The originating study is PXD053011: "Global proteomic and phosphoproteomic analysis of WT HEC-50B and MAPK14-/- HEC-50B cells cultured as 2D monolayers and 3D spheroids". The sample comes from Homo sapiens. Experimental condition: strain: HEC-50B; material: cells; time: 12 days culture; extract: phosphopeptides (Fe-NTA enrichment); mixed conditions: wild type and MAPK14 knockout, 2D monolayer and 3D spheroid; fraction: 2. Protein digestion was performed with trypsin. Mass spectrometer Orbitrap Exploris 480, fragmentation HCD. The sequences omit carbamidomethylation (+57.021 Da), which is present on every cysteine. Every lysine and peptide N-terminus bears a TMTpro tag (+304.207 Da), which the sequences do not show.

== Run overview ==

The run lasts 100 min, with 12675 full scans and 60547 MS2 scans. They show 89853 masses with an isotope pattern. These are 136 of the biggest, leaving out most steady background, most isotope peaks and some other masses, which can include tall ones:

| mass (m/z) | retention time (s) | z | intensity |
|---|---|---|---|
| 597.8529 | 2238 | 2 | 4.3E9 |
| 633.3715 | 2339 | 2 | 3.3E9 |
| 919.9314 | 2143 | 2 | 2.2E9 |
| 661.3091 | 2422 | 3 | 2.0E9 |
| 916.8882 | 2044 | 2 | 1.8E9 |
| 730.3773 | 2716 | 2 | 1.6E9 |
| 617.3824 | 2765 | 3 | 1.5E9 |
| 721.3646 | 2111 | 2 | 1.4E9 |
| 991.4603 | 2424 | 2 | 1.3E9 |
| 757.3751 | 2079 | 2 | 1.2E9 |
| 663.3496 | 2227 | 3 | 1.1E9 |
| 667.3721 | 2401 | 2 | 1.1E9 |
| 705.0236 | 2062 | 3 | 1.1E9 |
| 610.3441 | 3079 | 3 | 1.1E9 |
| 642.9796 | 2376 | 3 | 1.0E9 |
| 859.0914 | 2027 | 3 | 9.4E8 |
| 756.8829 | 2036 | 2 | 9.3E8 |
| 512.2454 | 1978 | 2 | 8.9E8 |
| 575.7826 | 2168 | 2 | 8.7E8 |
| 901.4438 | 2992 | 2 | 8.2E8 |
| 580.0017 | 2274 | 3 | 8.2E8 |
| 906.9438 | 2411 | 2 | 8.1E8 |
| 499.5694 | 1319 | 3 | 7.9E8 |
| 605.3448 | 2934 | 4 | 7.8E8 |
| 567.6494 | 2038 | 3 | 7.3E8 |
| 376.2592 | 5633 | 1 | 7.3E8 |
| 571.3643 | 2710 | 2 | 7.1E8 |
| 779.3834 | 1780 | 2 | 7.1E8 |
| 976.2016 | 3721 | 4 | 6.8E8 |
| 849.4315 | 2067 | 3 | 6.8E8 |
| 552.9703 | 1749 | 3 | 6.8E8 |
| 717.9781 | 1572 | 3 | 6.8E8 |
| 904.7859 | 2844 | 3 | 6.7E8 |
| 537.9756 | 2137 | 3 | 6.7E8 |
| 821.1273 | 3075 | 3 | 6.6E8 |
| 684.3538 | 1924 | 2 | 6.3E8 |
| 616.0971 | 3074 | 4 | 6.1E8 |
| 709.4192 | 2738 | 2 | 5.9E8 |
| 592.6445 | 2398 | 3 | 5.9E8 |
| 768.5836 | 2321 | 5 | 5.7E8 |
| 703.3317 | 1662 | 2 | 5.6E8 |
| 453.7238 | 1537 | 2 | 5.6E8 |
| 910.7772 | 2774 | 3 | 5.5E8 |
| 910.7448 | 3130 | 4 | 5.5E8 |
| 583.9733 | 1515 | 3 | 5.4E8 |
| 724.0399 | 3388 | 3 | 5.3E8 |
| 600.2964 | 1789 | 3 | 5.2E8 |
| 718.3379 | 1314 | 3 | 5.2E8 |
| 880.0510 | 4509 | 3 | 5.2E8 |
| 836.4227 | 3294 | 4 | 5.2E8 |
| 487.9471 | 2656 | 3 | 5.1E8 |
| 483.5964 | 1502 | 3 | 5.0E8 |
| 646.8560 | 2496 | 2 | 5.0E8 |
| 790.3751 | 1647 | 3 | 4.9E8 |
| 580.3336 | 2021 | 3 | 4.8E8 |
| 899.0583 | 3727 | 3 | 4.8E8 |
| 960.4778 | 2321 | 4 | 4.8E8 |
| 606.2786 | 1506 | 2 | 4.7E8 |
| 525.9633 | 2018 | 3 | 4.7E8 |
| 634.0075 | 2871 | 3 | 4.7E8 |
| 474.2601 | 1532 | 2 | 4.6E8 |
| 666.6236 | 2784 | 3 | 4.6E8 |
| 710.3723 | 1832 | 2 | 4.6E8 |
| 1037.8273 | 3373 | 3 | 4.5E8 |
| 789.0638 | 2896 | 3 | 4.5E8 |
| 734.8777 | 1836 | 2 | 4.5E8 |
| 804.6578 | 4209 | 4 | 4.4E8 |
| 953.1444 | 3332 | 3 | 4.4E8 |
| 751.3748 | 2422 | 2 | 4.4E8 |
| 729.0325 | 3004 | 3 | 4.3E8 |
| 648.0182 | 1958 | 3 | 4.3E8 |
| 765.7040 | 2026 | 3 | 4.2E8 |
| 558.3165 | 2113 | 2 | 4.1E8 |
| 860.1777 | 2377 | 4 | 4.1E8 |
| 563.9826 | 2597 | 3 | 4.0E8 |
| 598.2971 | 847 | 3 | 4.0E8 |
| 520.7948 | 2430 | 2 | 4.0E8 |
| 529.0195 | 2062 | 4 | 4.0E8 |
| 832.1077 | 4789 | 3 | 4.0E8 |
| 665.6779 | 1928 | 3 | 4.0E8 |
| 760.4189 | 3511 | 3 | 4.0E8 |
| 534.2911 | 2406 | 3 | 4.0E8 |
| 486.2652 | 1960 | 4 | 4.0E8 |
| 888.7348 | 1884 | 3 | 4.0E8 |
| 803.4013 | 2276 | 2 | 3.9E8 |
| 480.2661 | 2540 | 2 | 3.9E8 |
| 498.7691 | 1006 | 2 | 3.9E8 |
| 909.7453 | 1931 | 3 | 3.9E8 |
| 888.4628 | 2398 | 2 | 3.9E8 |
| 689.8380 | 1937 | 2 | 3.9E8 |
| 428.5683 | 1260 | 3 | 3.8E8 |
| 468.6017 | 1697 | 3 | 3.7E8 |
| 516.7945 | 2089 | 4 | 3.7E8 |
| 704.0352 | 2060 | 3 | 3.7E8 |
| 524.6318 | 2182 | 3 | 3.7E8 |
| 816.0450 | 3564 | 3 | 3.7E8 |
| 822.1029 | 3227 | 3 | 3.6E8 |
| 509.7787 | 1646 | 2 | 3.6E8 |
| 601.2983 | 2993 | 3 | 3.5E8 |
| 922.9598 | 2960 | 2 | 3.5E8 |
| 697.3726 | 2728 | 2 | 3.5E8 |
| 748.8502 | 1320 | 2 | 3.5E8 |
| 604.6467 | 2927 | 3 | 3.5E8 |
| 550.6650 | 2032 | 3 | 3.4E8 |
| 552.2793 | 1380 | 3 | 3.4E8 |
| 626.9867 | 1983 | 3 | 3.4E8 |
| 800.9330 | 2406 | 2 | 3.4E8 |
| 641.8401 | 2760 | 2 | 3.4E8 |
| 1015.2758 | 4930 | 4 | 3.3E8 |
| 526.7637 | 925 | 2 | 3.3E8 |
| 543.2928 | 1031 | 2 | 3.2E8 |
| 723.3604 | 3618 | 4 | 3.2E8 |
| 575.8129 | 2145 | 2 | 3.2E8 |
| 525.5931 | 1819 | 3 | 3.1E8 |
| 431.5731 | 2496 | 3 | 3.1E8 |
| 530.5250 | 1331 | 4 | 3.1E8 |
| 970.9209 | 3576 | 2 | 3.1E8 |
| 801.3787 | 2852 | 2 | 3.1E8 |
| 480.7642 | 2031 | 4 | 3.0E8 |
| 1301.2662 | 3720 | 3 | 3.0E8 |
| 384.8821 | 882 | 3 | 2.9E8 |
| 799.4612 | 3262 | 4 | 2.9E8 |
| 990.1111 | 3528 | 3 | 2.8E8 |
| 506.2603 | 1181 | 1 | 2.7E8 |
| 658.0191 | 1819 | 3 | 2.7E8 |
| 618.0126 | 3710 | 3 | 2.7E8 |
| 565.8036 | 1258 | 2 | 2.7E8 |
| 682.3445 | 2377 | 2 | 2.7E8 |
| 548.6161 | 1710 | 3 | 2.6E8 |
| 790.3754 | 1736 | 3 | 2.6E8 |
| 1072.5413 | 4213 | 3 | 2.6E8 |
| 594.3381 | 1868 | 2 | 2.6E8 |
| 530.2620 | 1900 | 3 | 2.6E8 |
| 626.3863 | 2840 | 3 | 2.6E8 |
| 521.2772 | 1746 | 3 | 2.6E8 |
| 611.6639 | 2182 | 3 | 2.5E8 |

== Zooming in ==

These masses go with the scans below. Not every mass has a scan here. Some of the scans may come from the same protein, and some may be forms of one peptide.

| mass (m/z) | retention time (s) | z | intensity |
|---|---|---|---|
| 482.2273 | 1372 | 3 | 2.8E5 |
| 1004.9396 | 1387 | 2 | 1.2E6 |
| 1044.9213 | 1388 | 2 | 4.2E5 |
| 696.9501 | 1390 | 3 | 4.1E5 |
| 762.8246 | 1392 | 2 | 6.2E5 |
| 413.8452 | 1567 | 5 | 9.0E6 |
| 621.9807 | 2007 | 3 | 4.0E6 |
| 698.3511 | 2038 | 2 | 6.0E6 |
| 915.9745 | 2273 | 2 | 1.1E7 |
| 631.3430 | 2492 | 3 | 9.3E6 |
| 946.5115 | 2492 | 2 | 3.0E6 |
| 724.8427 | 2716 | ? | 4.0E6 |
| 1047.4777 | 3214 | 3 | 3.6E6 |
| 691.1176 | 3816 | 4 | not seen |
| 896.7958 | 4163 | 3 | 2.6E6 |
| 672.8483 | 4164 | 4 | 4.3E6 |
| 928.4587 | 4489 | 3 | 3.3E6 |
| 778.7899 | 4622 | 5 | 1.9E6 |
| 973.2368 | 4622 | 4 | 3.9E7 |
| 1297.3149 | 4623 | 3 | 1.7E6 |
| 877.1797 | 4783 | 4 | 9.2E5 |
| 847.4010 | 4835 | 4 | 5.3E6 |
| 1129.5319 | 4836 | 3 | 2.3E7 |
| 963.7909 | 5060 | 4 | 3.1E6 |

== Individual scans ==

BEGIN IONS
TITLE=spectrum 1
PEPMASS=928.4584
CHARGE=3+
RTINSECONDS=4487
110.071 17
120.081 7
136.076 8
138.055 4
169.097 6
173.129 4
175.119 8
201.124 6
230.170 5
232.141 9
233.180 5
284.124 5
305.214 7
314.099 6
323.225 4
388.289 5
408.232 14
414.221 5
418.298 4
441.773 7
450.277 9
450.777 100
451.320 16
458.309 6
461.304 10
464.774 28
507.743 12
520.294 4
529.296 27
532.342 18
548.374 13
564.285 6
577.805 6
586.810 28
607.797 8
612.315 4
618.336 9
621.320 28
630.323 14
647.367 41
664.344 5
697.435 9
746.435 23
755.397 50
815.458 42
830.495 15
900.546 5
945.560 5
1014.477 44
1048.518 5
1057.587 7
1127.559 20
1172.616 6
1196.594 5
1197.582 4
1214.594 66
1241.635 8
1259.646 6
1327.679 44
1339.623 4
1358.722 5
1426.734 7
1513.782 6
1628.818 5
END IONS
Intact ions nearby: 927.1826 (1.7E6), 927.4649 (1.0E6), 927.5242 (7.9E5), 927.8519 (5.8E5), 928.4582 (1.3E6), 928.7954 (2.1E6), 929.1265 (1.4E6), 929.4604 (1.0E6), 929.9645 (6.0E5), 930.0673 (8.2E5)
Putative IDs:
- GVADVS[Phospho]IEDSVISLSGDHCIIGR (confidence 0.99)
Source protein: Superoxide dismutase [Cu-Zn] (SOD1, P00441)
Peak labels: [(110.071, "immonium H"), (173.129, "internal-IS-28"), (175.119, "y1"), (201.124, "internal-IS"), (232.141, "y2"), (305.214, "intact tag"), (458.309, "y4"), (461.304, "b2"), (507.743, "y9^2+"), (532.342, "b3"), (564.285, "y10^2+"), (607.797, "y11^2+"), (618.336, "y5"), (647.367, "b4"), (664.344, "y12^2+"), (746.435, "b5"), (755.397, "y6"), (815.458, "b6-98"), (1014.477, "y9"), (1057.587, "b8-98"), (1127.559, "y10"), (1172.616, "b9-98"), (1196.594, "y11-18"), (1214.594, "y11"), (1259.646, "b10-98"), (1327.679, "y12"), (1358.722, "b11-98"), (1426.734, "y13"), (1513.782, "y14"), (1628.818, "y15")]

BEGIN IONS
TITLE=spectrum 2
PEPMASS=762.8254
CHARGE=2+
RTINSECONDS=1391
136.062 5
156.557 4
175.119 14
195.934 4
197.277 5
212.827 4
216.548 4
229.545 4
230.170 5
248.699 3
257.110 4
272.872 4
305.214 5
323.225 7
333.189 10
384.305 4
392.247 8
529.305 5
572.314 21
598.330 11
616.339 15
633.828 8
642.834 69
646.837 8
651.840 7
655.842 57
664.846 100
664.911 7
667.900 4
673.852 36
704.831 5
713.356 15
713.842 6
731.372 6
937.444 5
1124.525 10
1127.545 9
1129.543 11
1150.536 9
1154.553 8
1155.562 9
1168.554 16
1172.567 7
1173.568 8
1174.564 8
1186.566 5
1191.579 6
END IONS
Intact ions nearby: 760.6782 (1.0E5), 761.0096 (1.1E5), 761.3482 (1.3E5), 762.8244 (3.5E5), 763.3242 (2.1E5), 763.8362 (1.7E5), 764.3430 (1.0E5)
Putative IDs:
- SHS[Phospho]DTS[Phospho]IASR (confidence 0.60)
- SHS[Phospho]DT[Phospho]SIASR (confidence 0.35)
Localization is not certain.
Source protein: Run domain Beclin-1-interacting and cysteine-rich domain-containing protein (RUBCN, Q92622)
Peak labels for the first candidate: [(175.119, "y1"), (305.214, "intact tag"), (333.189, "y3"), (392.247, "b1"), (529.305, "b2"), (598.330, "b3-98"), (616.339, "y6-98"), (713.356, "b4-98"), (713.842, "p-98^2+"), (731.372, "y7-98")]

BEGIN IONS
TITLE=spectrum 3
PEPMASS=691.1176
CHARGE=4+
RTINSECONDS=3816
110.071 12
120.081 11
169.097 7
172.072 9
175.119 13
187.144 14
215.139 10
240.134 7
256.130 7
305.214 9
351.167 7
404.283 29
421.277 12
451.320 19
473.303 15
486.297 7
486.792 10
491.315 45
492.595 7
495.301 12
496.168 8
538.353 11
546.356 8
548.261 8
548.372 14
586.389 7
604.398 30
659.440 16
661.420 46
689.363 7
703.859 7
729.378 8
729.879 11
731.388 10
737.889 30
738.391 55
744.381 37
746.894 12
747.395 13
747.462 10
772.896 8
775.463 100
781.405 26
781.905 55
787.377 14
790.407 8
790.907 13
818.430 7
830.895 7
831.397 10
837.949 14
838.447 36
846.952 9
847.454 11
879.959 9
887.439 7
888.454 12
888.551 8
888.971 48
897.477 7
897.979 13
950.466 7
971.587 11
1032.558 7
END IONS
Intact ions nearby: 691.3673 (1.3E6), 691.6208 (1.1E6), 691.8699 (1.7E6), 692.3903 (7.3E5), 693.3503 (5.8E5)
Putative IDs:
- VSIGNITLSPAISRHS[Phospho]PVQMNR (confidence 0.90)
- VSIGNITLS[Phospho]PAISRHSPVQMNR (confidence 0.05)
Localization is not certain.
Source protein: F-BAR domain only protein 2 (FCHO2, Q0JRZ9)
Peak labels for the first candidate: [(110.071, "immonium H"), (169.097, "internal-PA"), (172.072, "internal-GN"), (175.119, "y1"), (187.144, "internal-IT-28"), (215.139, "internal-IT"), (256.130, "internal-SPA"), (305.214, "intact tag"), (404.283, "b1"), (473.303, "b2-18"), (491.315, "b2"), (548.261, "y4"), (586.389, "b3-18"), (604.398, "b3"), (661.420, "b4"), (689.363, "y12-98^2+"), (737.889, "y13-98^2+"), (744.381, "y6"), (775.463, "b5"), (781.405, "y14-98^2+"), (837.949, "y15-98^2+"), (888.551, "b6"), (950.466, "y8-98"), (971.587, "b7-18")]

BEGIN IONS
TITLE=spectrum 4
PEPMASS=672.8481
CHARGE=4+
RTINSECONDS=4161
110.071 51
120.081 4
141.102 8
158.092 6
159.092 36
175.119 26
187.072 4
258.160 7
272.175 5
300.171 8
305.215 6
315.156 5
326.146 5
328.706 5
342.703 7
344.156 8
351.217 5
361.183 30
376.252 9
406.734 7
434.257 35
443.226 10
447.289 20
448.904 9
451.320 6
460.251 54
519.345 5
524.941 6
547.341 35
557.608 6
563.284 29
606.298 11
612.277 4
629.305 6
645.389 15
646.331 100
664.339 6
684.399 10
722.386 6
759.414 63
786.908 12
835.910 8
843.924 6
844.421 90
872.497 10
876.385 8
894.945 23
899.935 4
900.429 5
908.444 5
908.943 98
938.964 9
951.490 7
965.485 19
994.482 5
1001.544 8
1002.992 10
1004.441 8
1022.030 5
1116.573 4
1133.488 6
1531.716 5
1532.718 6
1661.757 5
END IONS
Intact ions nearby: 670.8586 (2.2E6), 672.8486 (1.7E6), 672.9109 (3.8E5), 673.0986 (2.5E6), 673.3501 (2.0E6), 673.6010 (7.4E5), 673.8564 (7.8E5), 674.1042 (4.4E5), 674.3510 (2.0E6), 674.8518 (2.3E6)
Putative IDs:
- EIHQFNRDVEDEILWVGER (confidence 0.99)
Source protein: Spectrin beta chain, non-erythrocytic 1 (SPTBN1, Q01082)
Peak labels: [(110.071, "immonium H"), (120.081, "immonium F"), (158.092, "y1-17"), (159.092, "immonium W"), (175.119, "y1"), (187.072, "internal-GE"), (272.175, "internal-LW-28"), (300.171, "internal-LW"), (305.215, "intact tag"), (315.156, "y5-17^2+"), (342.703, "b3^2+"), (344.156, "y3-17"), (361.183, "y3"), (406.734, "b4^2+"), (434.257, "b1"), (443.226, "y4-17"), (448.904, "b8^3+"), (460.251, "y4"), (519.345, "a2"), (524.941, "b10^3+"), (547.341, "b2"), (563.284, "b11^3+"), (606.298, "b12^3+"), (629.305, "y5-17"), (646.331, "y5"), (664.339, "b8-17^2+"), (684.399, "b3"), (722.386, "b9^2+"), (759.414, "y6"), (786.908, "b10^2+"), (835.910, "b11-17^2+"), (844.421, "b11^2+"), (872.497, "y7"), (899.935, "b12-18^2+"), (900.429, "b12-17^2+"), (908.943, "b12^2+"), (938.964, "y15^2+"), (965.485, "b13^2+"), (994.482, "y16-17^2+"), (1001.544, "y8"), (1002.992, "y16^2+"), (1022.030, "b14^2+"), (1116.573, "y9")]

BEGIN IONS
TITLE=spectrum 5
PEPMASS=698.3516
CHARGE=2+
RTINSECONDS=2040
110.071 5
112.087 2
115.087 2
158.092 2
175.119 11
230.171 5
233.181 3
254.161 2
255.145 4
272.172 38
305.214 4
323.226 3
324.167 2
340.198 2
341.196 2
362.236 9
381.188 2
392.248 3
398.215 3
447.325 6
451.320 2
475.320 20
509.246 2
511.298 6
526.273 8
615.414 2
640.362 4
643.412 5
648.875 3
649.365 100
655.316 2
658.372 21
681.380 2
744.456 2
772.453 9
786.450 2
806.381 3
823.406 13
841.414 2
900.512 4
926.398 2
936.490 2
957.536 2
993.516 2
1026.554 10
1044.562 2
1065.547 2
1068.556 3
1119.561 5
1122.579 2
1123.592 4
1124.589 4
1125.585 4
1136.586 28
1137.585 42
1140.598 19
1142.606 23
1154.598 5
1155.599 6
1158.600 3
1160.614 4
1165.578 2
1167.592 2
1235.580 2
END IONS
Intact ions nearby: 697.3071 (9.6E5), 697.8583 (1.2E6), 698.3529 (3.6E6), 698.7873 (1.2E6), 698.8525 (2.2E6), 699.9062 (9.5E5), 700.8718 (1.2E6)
Putative IDs:
- GLPAEQGS[Phospho]PR (confidence 0.99)
Source protein: Spectrin beta chain, non-erythrocytic 1 (SPTBN1, Q01082)
Peak labels: [(112.087, "immonium R-17"), (158.092, "y1-17"), (175.119, "y1"), (254.161, "y2-18"), (255.145, "y2-17"), (272.172, "y2"), (305.214, "intact tag"), (341.196, "y3-98"), (362.236, "b1"), (398.215, "y4-98"), (447.325, "a2"), (475.320, "b2"), (526.273, "y5-98"), (615.414, "a4"), (643.412, "b4"), (649.365, "p-98^2+"), (655.316, "y6-98"), (744.456, "a5"), (772.453, "b5"), (823.406, "y8-98"), (900.512, "b6"), (936.490, "y9-98"), (957.536, "b7"), (1026.554, "b8-98")]

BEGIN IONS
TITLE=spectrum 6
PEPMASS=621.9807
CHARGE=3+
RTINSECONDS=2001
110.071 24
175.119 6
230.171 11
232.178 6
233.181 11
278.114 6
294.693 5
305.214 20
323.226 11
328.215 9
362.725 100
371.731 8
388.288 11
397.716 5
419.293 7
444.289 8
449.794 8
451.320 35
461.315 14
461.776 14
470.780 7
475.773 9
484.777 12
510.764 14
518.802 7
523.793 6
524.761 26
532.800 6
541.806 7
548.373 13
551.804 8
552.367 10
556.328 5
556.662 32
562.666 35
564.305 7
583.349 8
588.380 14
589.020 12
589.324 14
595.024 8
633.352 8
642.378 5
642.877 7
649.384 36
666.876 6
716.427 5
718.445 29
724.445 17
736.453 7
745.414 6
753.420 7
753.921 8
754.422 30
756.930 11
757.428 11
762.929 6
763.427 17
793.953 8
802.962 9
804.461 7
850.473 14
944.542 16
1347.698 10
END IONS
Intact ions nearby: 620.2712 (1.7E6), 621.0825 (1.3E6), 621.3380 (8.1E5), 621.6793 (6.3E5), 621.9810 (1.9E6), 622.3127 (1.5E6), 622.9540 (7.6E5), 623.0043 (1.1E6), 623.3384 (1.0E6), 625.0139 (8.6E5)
Putative IDs:
- RPPS[Phospho]PEPS[Phospho]TK (confidence 0.95)
Source protein: Spectrin beta chain, non-erythrocytic 1 (SPTBN1, Q01082)
Peak labels: [(305.214, "intact tag"), (328.215, "b3^2+"), (362.725, "b4-98^2+"), (451.320, "y1"), (461.315, "b1"), (475.773, "b6-98^2+"), (524.761, "b6^2+"), (552.367, "y2"), (589.324, "p-98^3+"), (718.445, "y4-98"), (724.445, "b4-98"), (944.542, "y6-98")]

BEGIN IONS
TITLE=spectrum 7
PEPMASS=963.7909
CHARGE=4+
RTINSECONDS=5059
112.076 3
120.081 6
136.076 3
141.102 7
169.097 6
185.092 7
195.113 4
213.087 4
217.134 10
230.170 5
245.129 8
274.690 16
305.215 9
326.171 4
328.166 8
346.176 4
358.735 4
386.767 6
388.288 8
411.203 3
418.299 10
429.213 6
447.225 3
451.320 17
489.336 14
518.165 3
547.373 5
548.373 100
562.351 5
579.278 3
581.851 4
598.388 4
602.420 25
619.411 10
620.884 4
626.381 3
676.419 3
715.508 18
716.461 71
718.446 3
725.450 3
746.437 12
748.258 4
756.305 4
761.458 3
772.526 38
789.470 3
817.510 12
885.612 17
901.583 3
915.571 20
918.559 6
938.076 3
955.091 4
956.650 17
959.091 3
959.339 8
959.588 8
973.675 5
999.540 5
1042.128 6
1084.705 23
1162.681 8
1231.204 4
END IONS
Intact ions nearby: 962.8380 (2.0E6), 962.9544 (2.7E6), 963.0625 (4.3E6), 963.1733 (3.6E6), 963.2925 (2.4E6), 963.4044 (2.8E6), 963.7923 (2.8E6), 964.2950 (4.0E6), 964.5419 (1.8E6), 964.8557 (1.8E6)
Putative IDs:
- LALLGLAQPSEKPSS[Phospho]PSPDLPFTTPAPK (confidence 0.65)
- LALLGLAQPSEKPS[Phospho]SPSPDLPFTTPAPK (confidence 0.15)
- LALLGLAQPSEKPSSPS[Phospho]PDLPFTTPAPK (confidence 0.15)
Localization is not certain.
Source protein: Cyanocobalamin reductase / alkylcobalamin dealkylase (MMACHC, Q9Y4U1)
Peak labels for the first candidate: [(120.081, "immonium F"), (141.102, "internal-PA-28"), (169.097, "internal-PA"), (185.092, "internal-PS"), (213.087, "internal-PD"), (217.134, "internal-PF-28"), (245.129, "internal-PF"), (274.690, "y2^2+"), (305.215, "intact tag"), (326.171, "internal-PDL"), (328.166, "internal-PFT-18"), (346.176, "internal-PFT"), (358.735, "y4^2+"), (418.299, "b1"), (447.225, "internal-PFTT"), (451.320, "y1"), (489.336, "b2"), (548.373, "y2"), (562.351, "internal-EK"), (602.420, "b3"), (619.411, "y3"), (715.508, "b4"), (716.461, "y4"), (746.437, "internal-PSEK"), (772.526, "b5"), (817.510, "y5"), (885.612, "b6"), (915.571, "b12^2+"), (918.559, "y6"), (955.091, "b13-18^2+"), (956.650, "b7"), (1042.128, "b15-98^2+"), (1084.705, "b8"), (1162.681, "y8")]

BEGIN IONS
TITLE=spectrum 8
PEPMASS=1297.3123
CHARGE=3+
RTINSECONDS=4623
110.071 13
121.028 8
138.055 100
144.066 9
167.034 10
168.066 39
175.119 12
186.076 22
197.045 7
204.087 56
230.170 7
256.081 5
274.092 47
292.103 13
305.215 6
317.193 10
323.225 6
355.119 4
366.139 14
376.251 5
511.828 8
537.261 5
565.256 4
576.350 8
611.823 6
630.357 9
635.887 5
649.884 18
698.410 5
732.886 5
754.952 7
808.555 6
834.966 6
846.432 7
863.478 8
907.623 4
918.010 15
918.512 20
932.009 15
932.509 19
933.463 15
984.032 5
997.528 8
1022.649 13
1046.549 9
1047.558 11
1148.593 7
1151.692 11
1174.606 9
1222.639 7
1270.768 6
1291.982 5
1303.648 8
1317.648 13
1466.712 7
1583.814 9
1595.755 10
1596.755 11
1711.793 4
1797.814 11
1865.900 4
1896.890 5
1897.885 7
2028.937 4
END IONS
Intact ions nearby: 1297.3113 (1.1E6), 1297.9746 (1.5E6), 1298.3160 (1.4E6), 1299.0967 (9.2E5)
Putative IDs:
- AKVDEFPLCGHMVSDEYEQLSSEALEAAR (confidence 0.99)
Source protein: Large ribosomal subunit protein uL16 (RPL10, P27635)
Peak labels: [(110.071, "immonium H"), (175.119, "y1"), (305.215, "intact tag"), (317.193, "y3"), (355.119, "internal-CGH"), (376.251, "b1"), (511.828, "b4^2+"), (565.256, "internal-PLCGH"), (576.350, "b5^2+"), (630.357, "y6"), (649.884, "b6^2+"), (698.410, "b7^2+"), (754.952, "b8^2+"), (808.555, "b2"), (834.966, "b9^2+"), (846.432, "y8"), (863.478, "b10^2+"), (907.623, "b3"), (932.009, "b11^2+"), (932.509, "b11^2+ 13C"), (933.463, "y9"), (997.528, "b12^2+"), (1022.649, "b4"), (1046.549, "y10"), (1047.558, "y10 13C"), (1151.692, "b5"), (1174.606, "y11"), (1303.648, "y12"), (1466.712, "y13"), (1595.755, "y14"), (1596.755, "y14 13C"), (1797.814, "y16"), (1896.890, "y17"), (1897.885, "y17 13C")]

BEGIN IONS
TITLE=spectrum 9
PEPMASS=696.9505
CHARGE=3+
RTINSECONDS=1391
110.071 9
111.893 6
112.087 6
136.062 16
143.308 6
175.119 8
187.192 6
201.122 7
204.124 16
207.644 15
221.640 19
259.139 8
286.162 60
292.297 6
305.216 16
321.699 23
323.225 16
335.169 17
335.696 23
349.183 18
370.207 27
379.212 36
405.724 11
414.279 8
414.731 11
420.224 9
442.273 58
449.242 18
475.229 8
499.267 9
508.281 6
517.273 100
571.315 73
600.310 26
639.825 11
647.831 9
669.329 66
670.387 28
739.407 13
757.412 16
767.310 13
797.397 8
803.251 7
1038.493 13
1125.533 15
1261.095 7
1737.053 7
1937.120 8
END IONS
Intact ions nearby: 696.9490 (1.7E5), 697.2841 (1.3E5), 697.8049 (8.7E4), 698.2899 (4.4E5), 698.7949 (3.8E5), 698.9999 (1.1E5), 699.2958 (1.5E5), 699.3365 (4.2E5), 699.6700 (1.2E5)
Putative IDs:
- HEVSAS[Phospho]TQS[Phospho]T[Phospho]PASSR (confidence 0.90)
Source protein: Spectrin beta chain, non-erythrocytic 1 (SPTBN1, Q01082)
Peak labels: [(110.071, "immonium H"), (112.087, "immonium R-17"), (175.119, "y1"), (221.640, "b1^2+"), (259.139, "y5^2+"), (286.162, "b2^2+"), (305.216, "intact tag"), (335.696, "b3^2+"), (349.183, "y3"), (370.207, "b4-18^2+"), (379.212, "b4^2+"), (405.724, "b5-18^2+"), (414.279, "a1"), (414.731, "b5^2+"), (420.224, "y4"), (442.273, "b1"), (449.242, "b6-98^2+"), (499.267, "y5-18"), (517.273, "y5"), (571.315, "b2"), (600.310, "y6-98"), (670.387, "b3"), (739.407, "b4-18"), (757.412, "b4"), (767.310, "y7-98")]

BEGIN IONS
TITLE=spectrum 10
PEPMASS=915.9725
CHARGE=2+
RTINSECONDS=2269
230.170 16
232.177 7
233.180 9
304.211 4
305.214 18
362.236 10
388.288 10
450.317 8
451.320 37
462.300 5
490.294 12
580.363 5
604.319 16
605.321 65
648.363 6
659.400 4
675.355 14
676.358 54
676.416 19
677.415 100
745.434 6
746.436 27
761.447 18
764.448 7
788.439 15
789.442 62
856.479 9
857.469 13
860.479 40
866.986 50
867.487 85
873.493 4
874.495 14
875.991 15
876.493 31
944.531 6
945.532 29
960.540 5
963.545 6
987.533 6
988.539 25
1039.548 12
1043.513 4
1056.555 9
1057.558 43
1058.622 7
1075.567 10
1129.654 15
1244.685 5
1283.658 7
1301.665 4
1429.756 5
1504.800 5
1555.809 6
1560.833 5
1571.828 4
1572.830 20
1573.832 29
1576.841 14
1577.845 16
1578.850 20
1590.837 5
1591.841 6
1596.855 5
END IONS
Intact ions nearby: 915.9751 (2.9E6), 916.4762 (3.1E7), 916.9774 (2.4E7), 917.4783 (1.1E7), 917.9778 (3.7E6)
Putative IDs: unassigned

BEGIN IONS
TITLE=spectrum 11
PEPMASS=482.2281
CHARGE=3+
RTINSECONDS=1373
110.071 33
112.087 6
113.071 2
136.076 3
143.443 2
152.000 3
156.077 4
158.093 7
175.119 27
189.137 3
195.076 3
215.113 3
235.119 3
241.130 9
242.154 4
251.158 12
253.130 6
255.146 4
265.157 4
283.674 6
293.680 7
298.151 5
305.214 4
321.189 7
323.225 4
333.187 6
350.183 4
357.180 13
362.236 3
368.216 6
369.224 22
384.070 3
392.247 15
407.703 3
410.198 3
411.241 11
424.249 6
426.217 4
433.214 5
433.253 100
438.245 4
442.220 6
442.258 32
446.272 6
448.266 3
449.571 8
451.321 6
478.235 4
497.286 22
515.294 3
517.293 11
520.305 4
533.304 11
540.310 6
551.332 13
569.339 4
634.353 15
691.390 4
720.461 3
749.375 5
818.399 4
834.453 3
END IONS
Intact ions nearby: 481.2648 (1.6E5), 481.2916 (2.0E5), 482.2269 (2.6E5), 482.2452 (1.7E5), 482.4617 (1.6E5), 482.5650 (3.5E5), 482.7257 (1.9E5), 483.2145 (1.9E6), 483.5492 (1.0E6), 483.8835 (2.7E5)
Putative IDs:
- SHS[Phospho]DTSIASR (confidence 0.99)
Source protein: Run domain Beclin-1-interacting and cysteine-rich domain-containing protein (RUBCN, Q92622)
Peak labels: [(110.071, "immonium H"), (112.087, "immonium R-17"), (158.093, "y1-17"), (175.119, "y1"), (265.157, "b2^2+"), (305.214, "intact tag"), (333.187, "y3"), (357.180, "b4-98^2+"), (392.247, "b1"), (407.703, "b5-98^2+"), (446.272, "y4"), (449.571, "p-98^3+"), (478.235, "y9-98^2+"), (515.294, "y5-18"), (533.304, "y5"), (634.353, "y6"), (749.375, "y7"), (818.399, "y8-98")]

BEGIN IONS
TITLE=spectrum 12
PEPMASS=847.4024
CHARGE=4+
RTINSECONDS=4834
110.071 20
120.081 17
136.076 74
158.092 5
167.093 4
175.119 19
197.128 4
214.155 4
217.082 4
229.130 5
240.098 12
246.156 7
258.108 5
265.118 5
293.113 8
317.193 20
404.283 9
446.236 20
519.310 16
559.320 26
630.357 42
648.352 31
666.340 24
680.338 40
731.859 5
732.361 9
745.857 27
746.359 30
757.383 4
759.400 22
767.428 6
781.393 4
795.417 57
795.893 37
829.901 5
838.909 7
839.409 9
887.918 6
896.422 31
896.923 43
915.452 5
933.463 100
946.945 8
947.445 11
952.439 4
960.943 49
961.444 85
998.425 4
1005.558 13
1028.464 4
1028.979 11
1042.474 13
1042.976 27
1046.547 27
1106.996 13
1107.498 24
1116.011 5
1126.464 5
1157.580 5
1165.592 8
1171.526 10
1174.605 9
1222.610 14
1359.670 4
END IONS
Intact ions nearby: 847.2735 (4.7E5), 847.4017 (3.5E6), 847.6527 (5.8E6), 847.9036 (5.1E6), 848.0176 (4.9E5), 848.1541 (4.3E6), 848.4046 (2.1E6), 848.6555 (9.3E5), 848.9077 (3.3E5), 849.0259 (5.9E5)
Against scan 8, this peptide measures about 503.33 Da lighter. Shared peaks include scan 8's y1, y3, y6, y9, y10 and y11. Moved by the same mass, divided by the ion's charge: that scan's b3 to 404.283 (b1 here), b4 to 519.310 (b2 here), b5 to 648.352 (b3 here), b11^2+ to 680.338 (b9^2+ here), b12^2+ to 745.857 (b10^2+ here).
Putative IDs:
- VDEFPLCGHMVSDEYEQLSSEALEAAR (confidence 0.99)
Source protein: Large ribosomal subunit protein uL16 (RPL10, P27635)
Peak labels: [(110.071, "immonium H"), (120.081, "immonium F"), (136.076, "immonium Y"), (158.092, "y1-17"), (175.119, "y1"), (217.082, "internal-SE"), (229.130, "y2-17"), (240.098, "internal-EQ-18"), (246.156, "y2"), (258.108, "internal-EQ"), (265.118, "internal-EY-28"), (293.113, "internal-EY"), (317.193, "y3"), (404.283, "b1"), (446.236, "y4"), (519.310, "b2"), (559.320, "y5"), (630.357, "y6"), (648.352, "b3"), (680.338, "b9^2+"), (745.857, "b10^2+"), (746.359, "b10^2+ 13C"), (759.400, "y7"), (767.428, "a4"), (795.417, "b4"), (829.901, "b12-18^2+"), (838.909, "b12^2+"), (839.409, "b12^2+ 13C"), (896.422, "b13^2+"), (896.923, "b13^2+ 13C"), (915.452, "y9-18"), (933.463, "y9"), (960.943, "b14^2+"), (961.444, "b14^2+ 13C"), (1005.558, "b6"), (1042.474, "b15^2+"), (1042.976, "b15^2+ 13C"), (1046.547, "y10"), (1106.996, "b16^2+"), (1107.498, "b16^2+ 13C"), (1157.580, "y11-17"), (1165.592, "b7"), (1174.605, "y11"), (1222.610, "b8"), (1359.670, "b9")]

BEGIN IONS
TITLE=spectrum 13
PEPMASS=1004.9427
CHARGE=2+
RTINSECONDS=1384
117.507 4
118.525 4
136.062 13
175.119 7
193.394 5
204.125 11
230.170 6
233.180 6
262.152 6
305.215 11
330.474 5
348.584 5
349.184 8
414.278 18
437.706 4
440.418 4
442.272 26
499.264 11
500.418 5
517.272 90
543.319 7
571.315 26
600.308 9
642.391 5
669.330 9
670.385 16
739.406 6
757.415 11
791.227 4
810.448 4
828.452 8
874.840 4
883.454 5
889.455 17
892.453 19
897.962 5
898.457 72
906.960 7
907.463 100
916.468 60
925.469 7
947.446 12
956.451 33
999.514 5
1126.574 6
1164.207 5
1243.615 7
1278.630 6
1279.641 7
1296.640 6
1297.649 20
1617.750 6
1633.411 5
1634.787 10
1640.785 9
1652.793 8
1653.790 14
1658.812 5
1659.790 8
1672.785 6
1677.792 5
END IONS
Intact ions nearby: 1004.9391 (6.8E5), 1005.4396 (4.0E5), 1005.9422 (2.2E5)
Putative IDs:
- HEVSAS[Phospho]TQST[Phospho]PASSR (confidence 0.35)
- HEVSASTQS[Phospho]T[Phospho]PASSR (confidence 0.35)
- HEVSAST[Phospho]QST[Phospho]PASSR (confidence 0.25)
Localization is not certain.
Source protein: Spectrin beta chain, non-erythrocytic 1 (SPTBN1, Q01082)
Peak labels for the first candidate: [(175.119, "y1"), (262.152, "y2"), (305.215, "intact tag"), (349.184, "y3"), (414.278, "a1"), (442.272, "b1"), (499.264, "y5-18"), (517.272, "y5"), (543.319, "a2"), (571.315, "b2"), (600.308, "y6-98"), (642.391, "a3"), (670.385, "b3"), (739.406, "b4-18"), (757.415, "b4"), (810.448, "b5-18"), (828.452, "b5"), (1126.574, "b8-98")]

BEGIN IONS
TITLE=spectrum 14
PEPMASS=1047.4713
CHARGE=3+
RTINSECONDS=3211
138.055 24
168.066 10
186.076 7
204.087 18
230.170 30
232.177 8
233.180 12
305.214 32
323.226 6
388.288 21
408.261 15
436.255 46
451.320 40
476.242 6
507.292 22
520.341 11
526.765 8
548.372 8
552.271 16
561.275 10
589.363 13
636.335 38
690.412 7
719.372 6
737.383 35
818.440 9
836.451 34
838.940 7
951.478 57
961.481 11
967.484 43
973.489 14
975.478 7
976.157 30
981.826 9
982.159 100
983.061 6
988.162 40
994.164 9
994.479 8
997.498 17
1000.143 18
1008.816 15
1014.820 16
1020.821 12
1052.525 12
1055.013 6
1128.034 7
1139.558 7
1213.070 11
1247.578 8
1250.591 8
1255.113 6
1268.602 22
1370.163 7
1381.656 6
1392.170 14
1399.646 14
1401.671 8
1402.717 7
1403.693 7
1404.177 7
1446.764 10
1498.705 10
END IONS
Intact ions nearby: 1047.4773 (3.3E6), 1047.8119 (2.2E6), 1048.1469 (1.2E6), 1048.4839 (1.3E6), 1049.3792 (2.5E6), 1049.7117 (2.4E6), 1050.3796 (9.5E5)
Putative IDs:
- MAETVDTSEMVNGATEQRTS[Phospho]S[Phospho]K (confidence 0.40)
- MAETVDTSEMVNGATEQRT[Phospho]SS[Phospho]K (confidence 0.30)
- MAETVDTSEMVNGAT[Phospho]EQRTSS[Phospho]K (confidence 0.15)
- other (confidence 0.15)
Localization is not certain.
Source protein: Spectrin beta chain, non-erythrocytic 1 (SPTBN1, Q01082)
Peak labels for the first candidate: [(305.214, "intact tag"), (408.261, "a1"), (436.255, "b1"), (451.320, "y1"), (507.292, "b2"), (520.341, "y2-98"), (636.335, "b3"), (719.372, "b4-18"), (737.383, "b4"), (818.440, "b5-18"), (836.451, "b5"), (951.478, "b6"), (1014.820, "p-98^3+"), (1052.525, "b7"), (1128.034, "b18^2+"), (1139.558, "b8"), (1213.070, "b20-98^2+"), (1250.591, "b9-18"), (1268.602, "b9"), (1399.646, "b10"), (1498.705, "b11")]

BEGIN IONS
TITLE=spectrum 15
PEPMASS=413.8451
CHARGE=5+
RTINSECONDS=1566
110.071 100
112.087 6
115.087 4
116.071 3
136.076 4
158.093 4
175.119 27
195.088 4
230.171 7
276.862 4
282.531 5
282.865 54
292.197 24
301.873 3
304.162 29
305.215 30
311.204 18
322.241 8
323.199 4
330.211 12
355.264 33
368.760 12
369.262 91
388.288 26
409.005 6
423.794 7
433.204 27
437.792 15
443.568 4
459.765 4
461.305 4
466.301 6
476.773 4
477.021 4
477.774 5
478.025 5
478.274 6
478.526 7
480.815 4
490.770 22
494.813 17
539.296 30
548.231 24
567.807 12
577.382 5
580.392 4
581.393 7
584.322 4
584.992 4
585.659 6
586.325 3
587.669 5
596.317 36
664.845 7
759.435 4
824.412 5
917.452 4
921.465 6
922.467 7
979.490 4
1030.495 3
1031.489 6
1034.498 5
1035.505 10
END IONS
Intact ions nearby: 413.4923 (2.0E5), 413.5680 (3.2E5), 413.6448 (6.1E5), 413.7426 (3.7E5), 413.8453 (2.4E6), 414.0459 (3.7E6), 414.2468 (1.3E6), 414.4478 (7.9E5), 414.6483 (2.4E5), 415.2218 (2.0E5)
Putative IDs:
- KHGGPKDEER (confidence 0.99)
Source protein: Superoxide dismutase [Cu-Zn] (SOD1, P00441)
Peak labels: [(110.071, "immonium H"), (112.087, "immonium R-17"), (158.093, "y1-17"), (175.119, "y1"), (195.088, "internal-HG"), (292.197, "b2^3+"), (304.162, "y2"), (305.215, "intact tag"), (311.204, "b3^3+"), (330.211, "b4^3+"), (369.262, "b1^2+"), (433.204, "y3"), (437.792, "b2^2+"), (443.568, "y9^3+"), (466.301, "b3^2+"), (490.770, "y5^2+"), (494.813, "b4^2+"), (539.296, "y6^2+"), (548.231, "y4"), (567.807, "y7^2+"), (596.317, "y8^2+"), (664.845, "y9^2+")]

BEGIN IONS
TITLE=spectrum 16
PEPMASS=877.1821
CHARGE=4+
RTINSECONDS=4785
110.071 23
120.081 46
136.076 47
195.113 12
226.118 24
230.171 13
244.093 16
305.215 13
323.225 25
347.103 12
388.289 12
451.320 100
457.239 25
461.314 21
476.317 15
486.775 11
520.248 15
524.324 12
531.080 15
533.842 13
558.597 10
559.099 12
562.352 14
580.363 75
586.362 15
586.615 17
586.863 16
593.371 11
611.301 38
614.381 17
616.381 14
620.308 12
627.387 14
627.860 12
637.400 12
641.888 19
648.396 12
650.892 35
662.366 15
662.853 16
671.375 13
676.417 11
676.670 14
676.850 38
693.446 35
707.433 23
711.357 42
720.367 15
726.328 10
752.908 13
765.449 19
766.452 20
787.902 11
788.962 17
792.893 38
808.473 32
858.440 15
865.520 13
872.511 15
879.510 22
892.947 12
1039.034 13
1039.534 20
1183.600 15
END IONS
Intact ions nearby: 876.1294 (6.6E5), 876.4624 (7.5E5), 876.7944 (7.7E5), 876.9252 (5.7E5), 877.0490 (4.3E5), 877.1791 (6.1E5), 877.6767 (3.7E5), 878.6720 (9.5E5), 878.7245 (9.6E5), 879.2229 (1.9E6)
Putative IDs:
- RPS[Phospho]EGQSLISYLSEQDFGSCADLEK picked at isotope +1 (confidence 0.70)
- RPSEGQS[Phospho]LISYLSEQDFGSCADLEK picked at isotope +1 (confidence 0.30)
Localization is not certain.
Source protein: Run domain Beclin-1-interacting and cysteine-rich domain-containing protein (RUBCN, Q92622)
Peak labels for the first candidate: [(120.081, "immonium F"), (136.076, "immonium Y"), (244.093, "internal-QD"), (305.215, "intact tag"), (347.103, "internal-CAD"), (451.320, "y1"), (461.314, "b1"), (520.248, "b6^2+"), (562.352, "y2-18"), (580.363, "y2"), (611.301, "b8-18^2+"), (620.308, "b8^2+"), (627.387, "b3-98"), (627.860, "b9-98^2+"), (671.375, "b10-98^2+"), (676.417, "y3-17"), (676.850, "b9^2+"), (693.446, "y3"), (711.357, "b10-18^2+"), (720.367, "b10^2+"), (752.908, "b11-98^2+"), (792.893, "b11-18^2+"), (808.473, "y4"), (858.440, "b12^2+"), (879.510, "y5"), (892.947, "b13-18^2+"), (1039.034, "b16-98^2+"), (1039.534, "y6"), (1183.600, "y8")]

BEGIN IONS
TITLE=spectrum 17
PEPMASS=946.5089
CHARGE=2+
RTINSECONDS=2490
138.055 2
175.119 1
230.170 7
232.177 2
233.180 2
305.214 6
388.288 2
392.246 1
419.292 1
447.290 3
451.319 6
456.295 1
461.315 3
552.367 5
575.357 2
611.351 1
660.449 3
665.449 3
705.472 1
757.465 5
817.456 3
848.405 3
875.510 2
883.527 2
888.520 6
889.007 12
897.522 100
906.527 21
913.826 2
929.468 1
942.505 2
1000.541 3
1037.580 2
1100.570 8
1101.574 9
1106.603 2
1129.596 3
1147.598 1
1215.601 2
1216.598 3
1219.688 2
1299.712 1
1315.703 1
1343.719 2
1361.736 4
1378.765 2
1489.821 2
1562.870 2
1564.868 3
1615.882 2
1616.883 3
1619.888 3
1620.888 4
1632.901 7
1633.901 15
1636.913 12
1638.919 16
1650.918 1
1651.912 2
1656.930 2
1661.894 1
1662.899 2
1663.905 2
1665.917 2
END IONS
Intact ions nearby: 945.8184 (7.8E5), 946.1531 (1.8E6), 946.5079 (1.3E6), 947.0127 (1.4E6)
Putative IDs:
- RNLS[Phospho]NEELTK (confidence 0.95)
Source protein: F-BAR domain only protein 2 (FCHO2, Q0JRZ9)
Peak labels: [(305.214, "intact tag"), (451.319, "y1"), (461.315, "b1"), (552.367, "y2"), (575.357, "b2"), (660.449, "a3"), (665.449, "y3"), (757.465, "b4-98"), (897.522, "p-98^2+"), (1000.541, "b6-98"), (1037.580, "y6"), (1106.603, "y7-98"), (1129.596, "b7-98"), (1219.688, "y8-98"), (1343.719, "b9-98")]

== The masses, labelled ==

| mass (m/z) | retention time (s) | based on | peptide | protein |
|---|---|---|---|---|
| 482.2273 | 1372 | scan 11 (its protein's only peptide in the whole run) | SHS[Phospho]DTSIASR | RUBCN (rests on one peptide) |
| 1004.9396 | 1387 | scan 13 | HEVSAS[Phospho]TQST[Phospho]PASSR (site uncertain) | SPTBN1 |
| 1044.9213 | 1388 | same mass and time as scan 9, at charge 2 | HEVSAS[Phospho]TQS[Phospho]T[Phospho]PASSR | SPTBN1 |
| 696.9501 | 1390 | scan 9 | HEVSAS[Phospho]TQS[Phospho]T[Phospho]PASSR | SPTBN1 |
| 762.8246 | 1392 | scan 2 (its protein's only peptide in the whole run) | SHS[Phospho]DTS[Phospho]IASR (site uncertain) | RUBCN (rests on one peptide) |
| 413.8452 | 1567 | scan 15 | KHGGPKDEER | SOD1 |
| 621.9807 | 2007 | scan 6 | RPPS[Phospho]PEPS[Phospho]TK | SPTBN1 |
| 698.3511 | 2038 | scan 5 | GLPAEQGS[Phospho]PR | SPTBN1 |
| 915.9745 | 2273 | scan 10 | unassigned | - |
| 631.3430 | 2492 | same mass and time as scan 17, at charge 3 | RNLS[Phospho]NEELTK | FCHO2 |
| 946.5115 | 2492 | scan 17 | RNLS[Phospho]NEELTK | FCHO2 |
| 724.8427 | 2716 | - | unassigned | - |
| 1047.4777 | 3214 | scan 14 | MAETVDTSEMVNGATEQRTS[Phospho]S[Phospho]K (site uncertain) | SPTBN1 |
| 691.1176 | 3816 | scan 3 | VSIGNITLSPAISRHS[Phospho]PVQMNR (site uncertain) | FCHO2 |
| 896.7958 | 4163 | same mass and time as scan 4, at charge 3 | EIHQFNRDVEDEILWVGER | SPTBN1 |
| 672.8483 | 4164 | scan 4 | EIHQFNRDVEDEILWVGER | SPTBN1 |
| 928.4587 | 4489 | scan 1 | GVADVS[Phospho]IEDSVISLSGDHCIIGR | SOD1 |
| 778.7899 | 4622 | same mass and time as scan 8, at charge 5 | AKVDEFPLCGHMVSDEYEQLSSEALEAAR | RPL10 |
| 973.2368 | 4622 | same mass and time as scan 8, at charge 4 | AKVDEFPLCGHMVSDEYEQLSSEALEAAR | RPL10 |
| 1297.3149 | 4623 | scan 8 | AKVDEFPLCGHMVSDEYEQLSSEALEAAR | RPL10 |
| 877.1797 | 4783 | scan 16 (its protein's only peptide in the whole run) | RPS[Phospho]EGQSLISYLSEQDFGSCADLEK picked at isotope +1 (site uncertain) | RUBCN (rests on one peptide) |
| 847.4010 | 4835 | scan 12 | VDEFPLCGHMVSDEYEQLSSEALEAAR | RPL10 |
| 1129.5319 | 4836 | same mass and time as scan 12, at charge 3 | VDEFPLCGHMVSDEYEQLSSEALEAAR | RPL10 |
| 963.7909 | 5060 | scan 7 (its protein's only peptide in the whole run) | LALLGLAQPSEKPSS[Phospho]PSPDLPFTTPAPK (site uncertain) | MMACHC (rests on one peptide) |

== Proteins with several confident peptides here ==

- Scans 1 and 15: 2 peptides of Superoxide dismutase [Cu-Zn] (SOD1, P00441). These scans cover residues 71-80 and 94-116 of its 154 residues.
- Scans 2, 11 and 16: 2 peptides of Run domain Beclin-1-interacting and cysteine-rich domain-containing protein (RUBCN, Q92622). These scans cover residues 408-417 and 467-491 of its 972 residues.
- Scans 3 and 17: 2 peptides of F-BAR domain only protein 2 (FCHO2, Q0JRZ9). These scans cover residues 379-409 of its 810 residues.
- Scans 4, 5, 6, 9, 13 and 14: 5 peptides of Spectrin beta chain, non-erythrocytic 1 (SPTBN1, Q01082). These scans cover residues 1486-1504, 2099-2108, 2131-2162 and 2311-2325 of its 2364 residues.
- Scans 8 and 12: 2 peptides of Large ribosomal subunit protein uL16 (RPL10, P27635). These scans cover residues 41-69 of its 214 residues.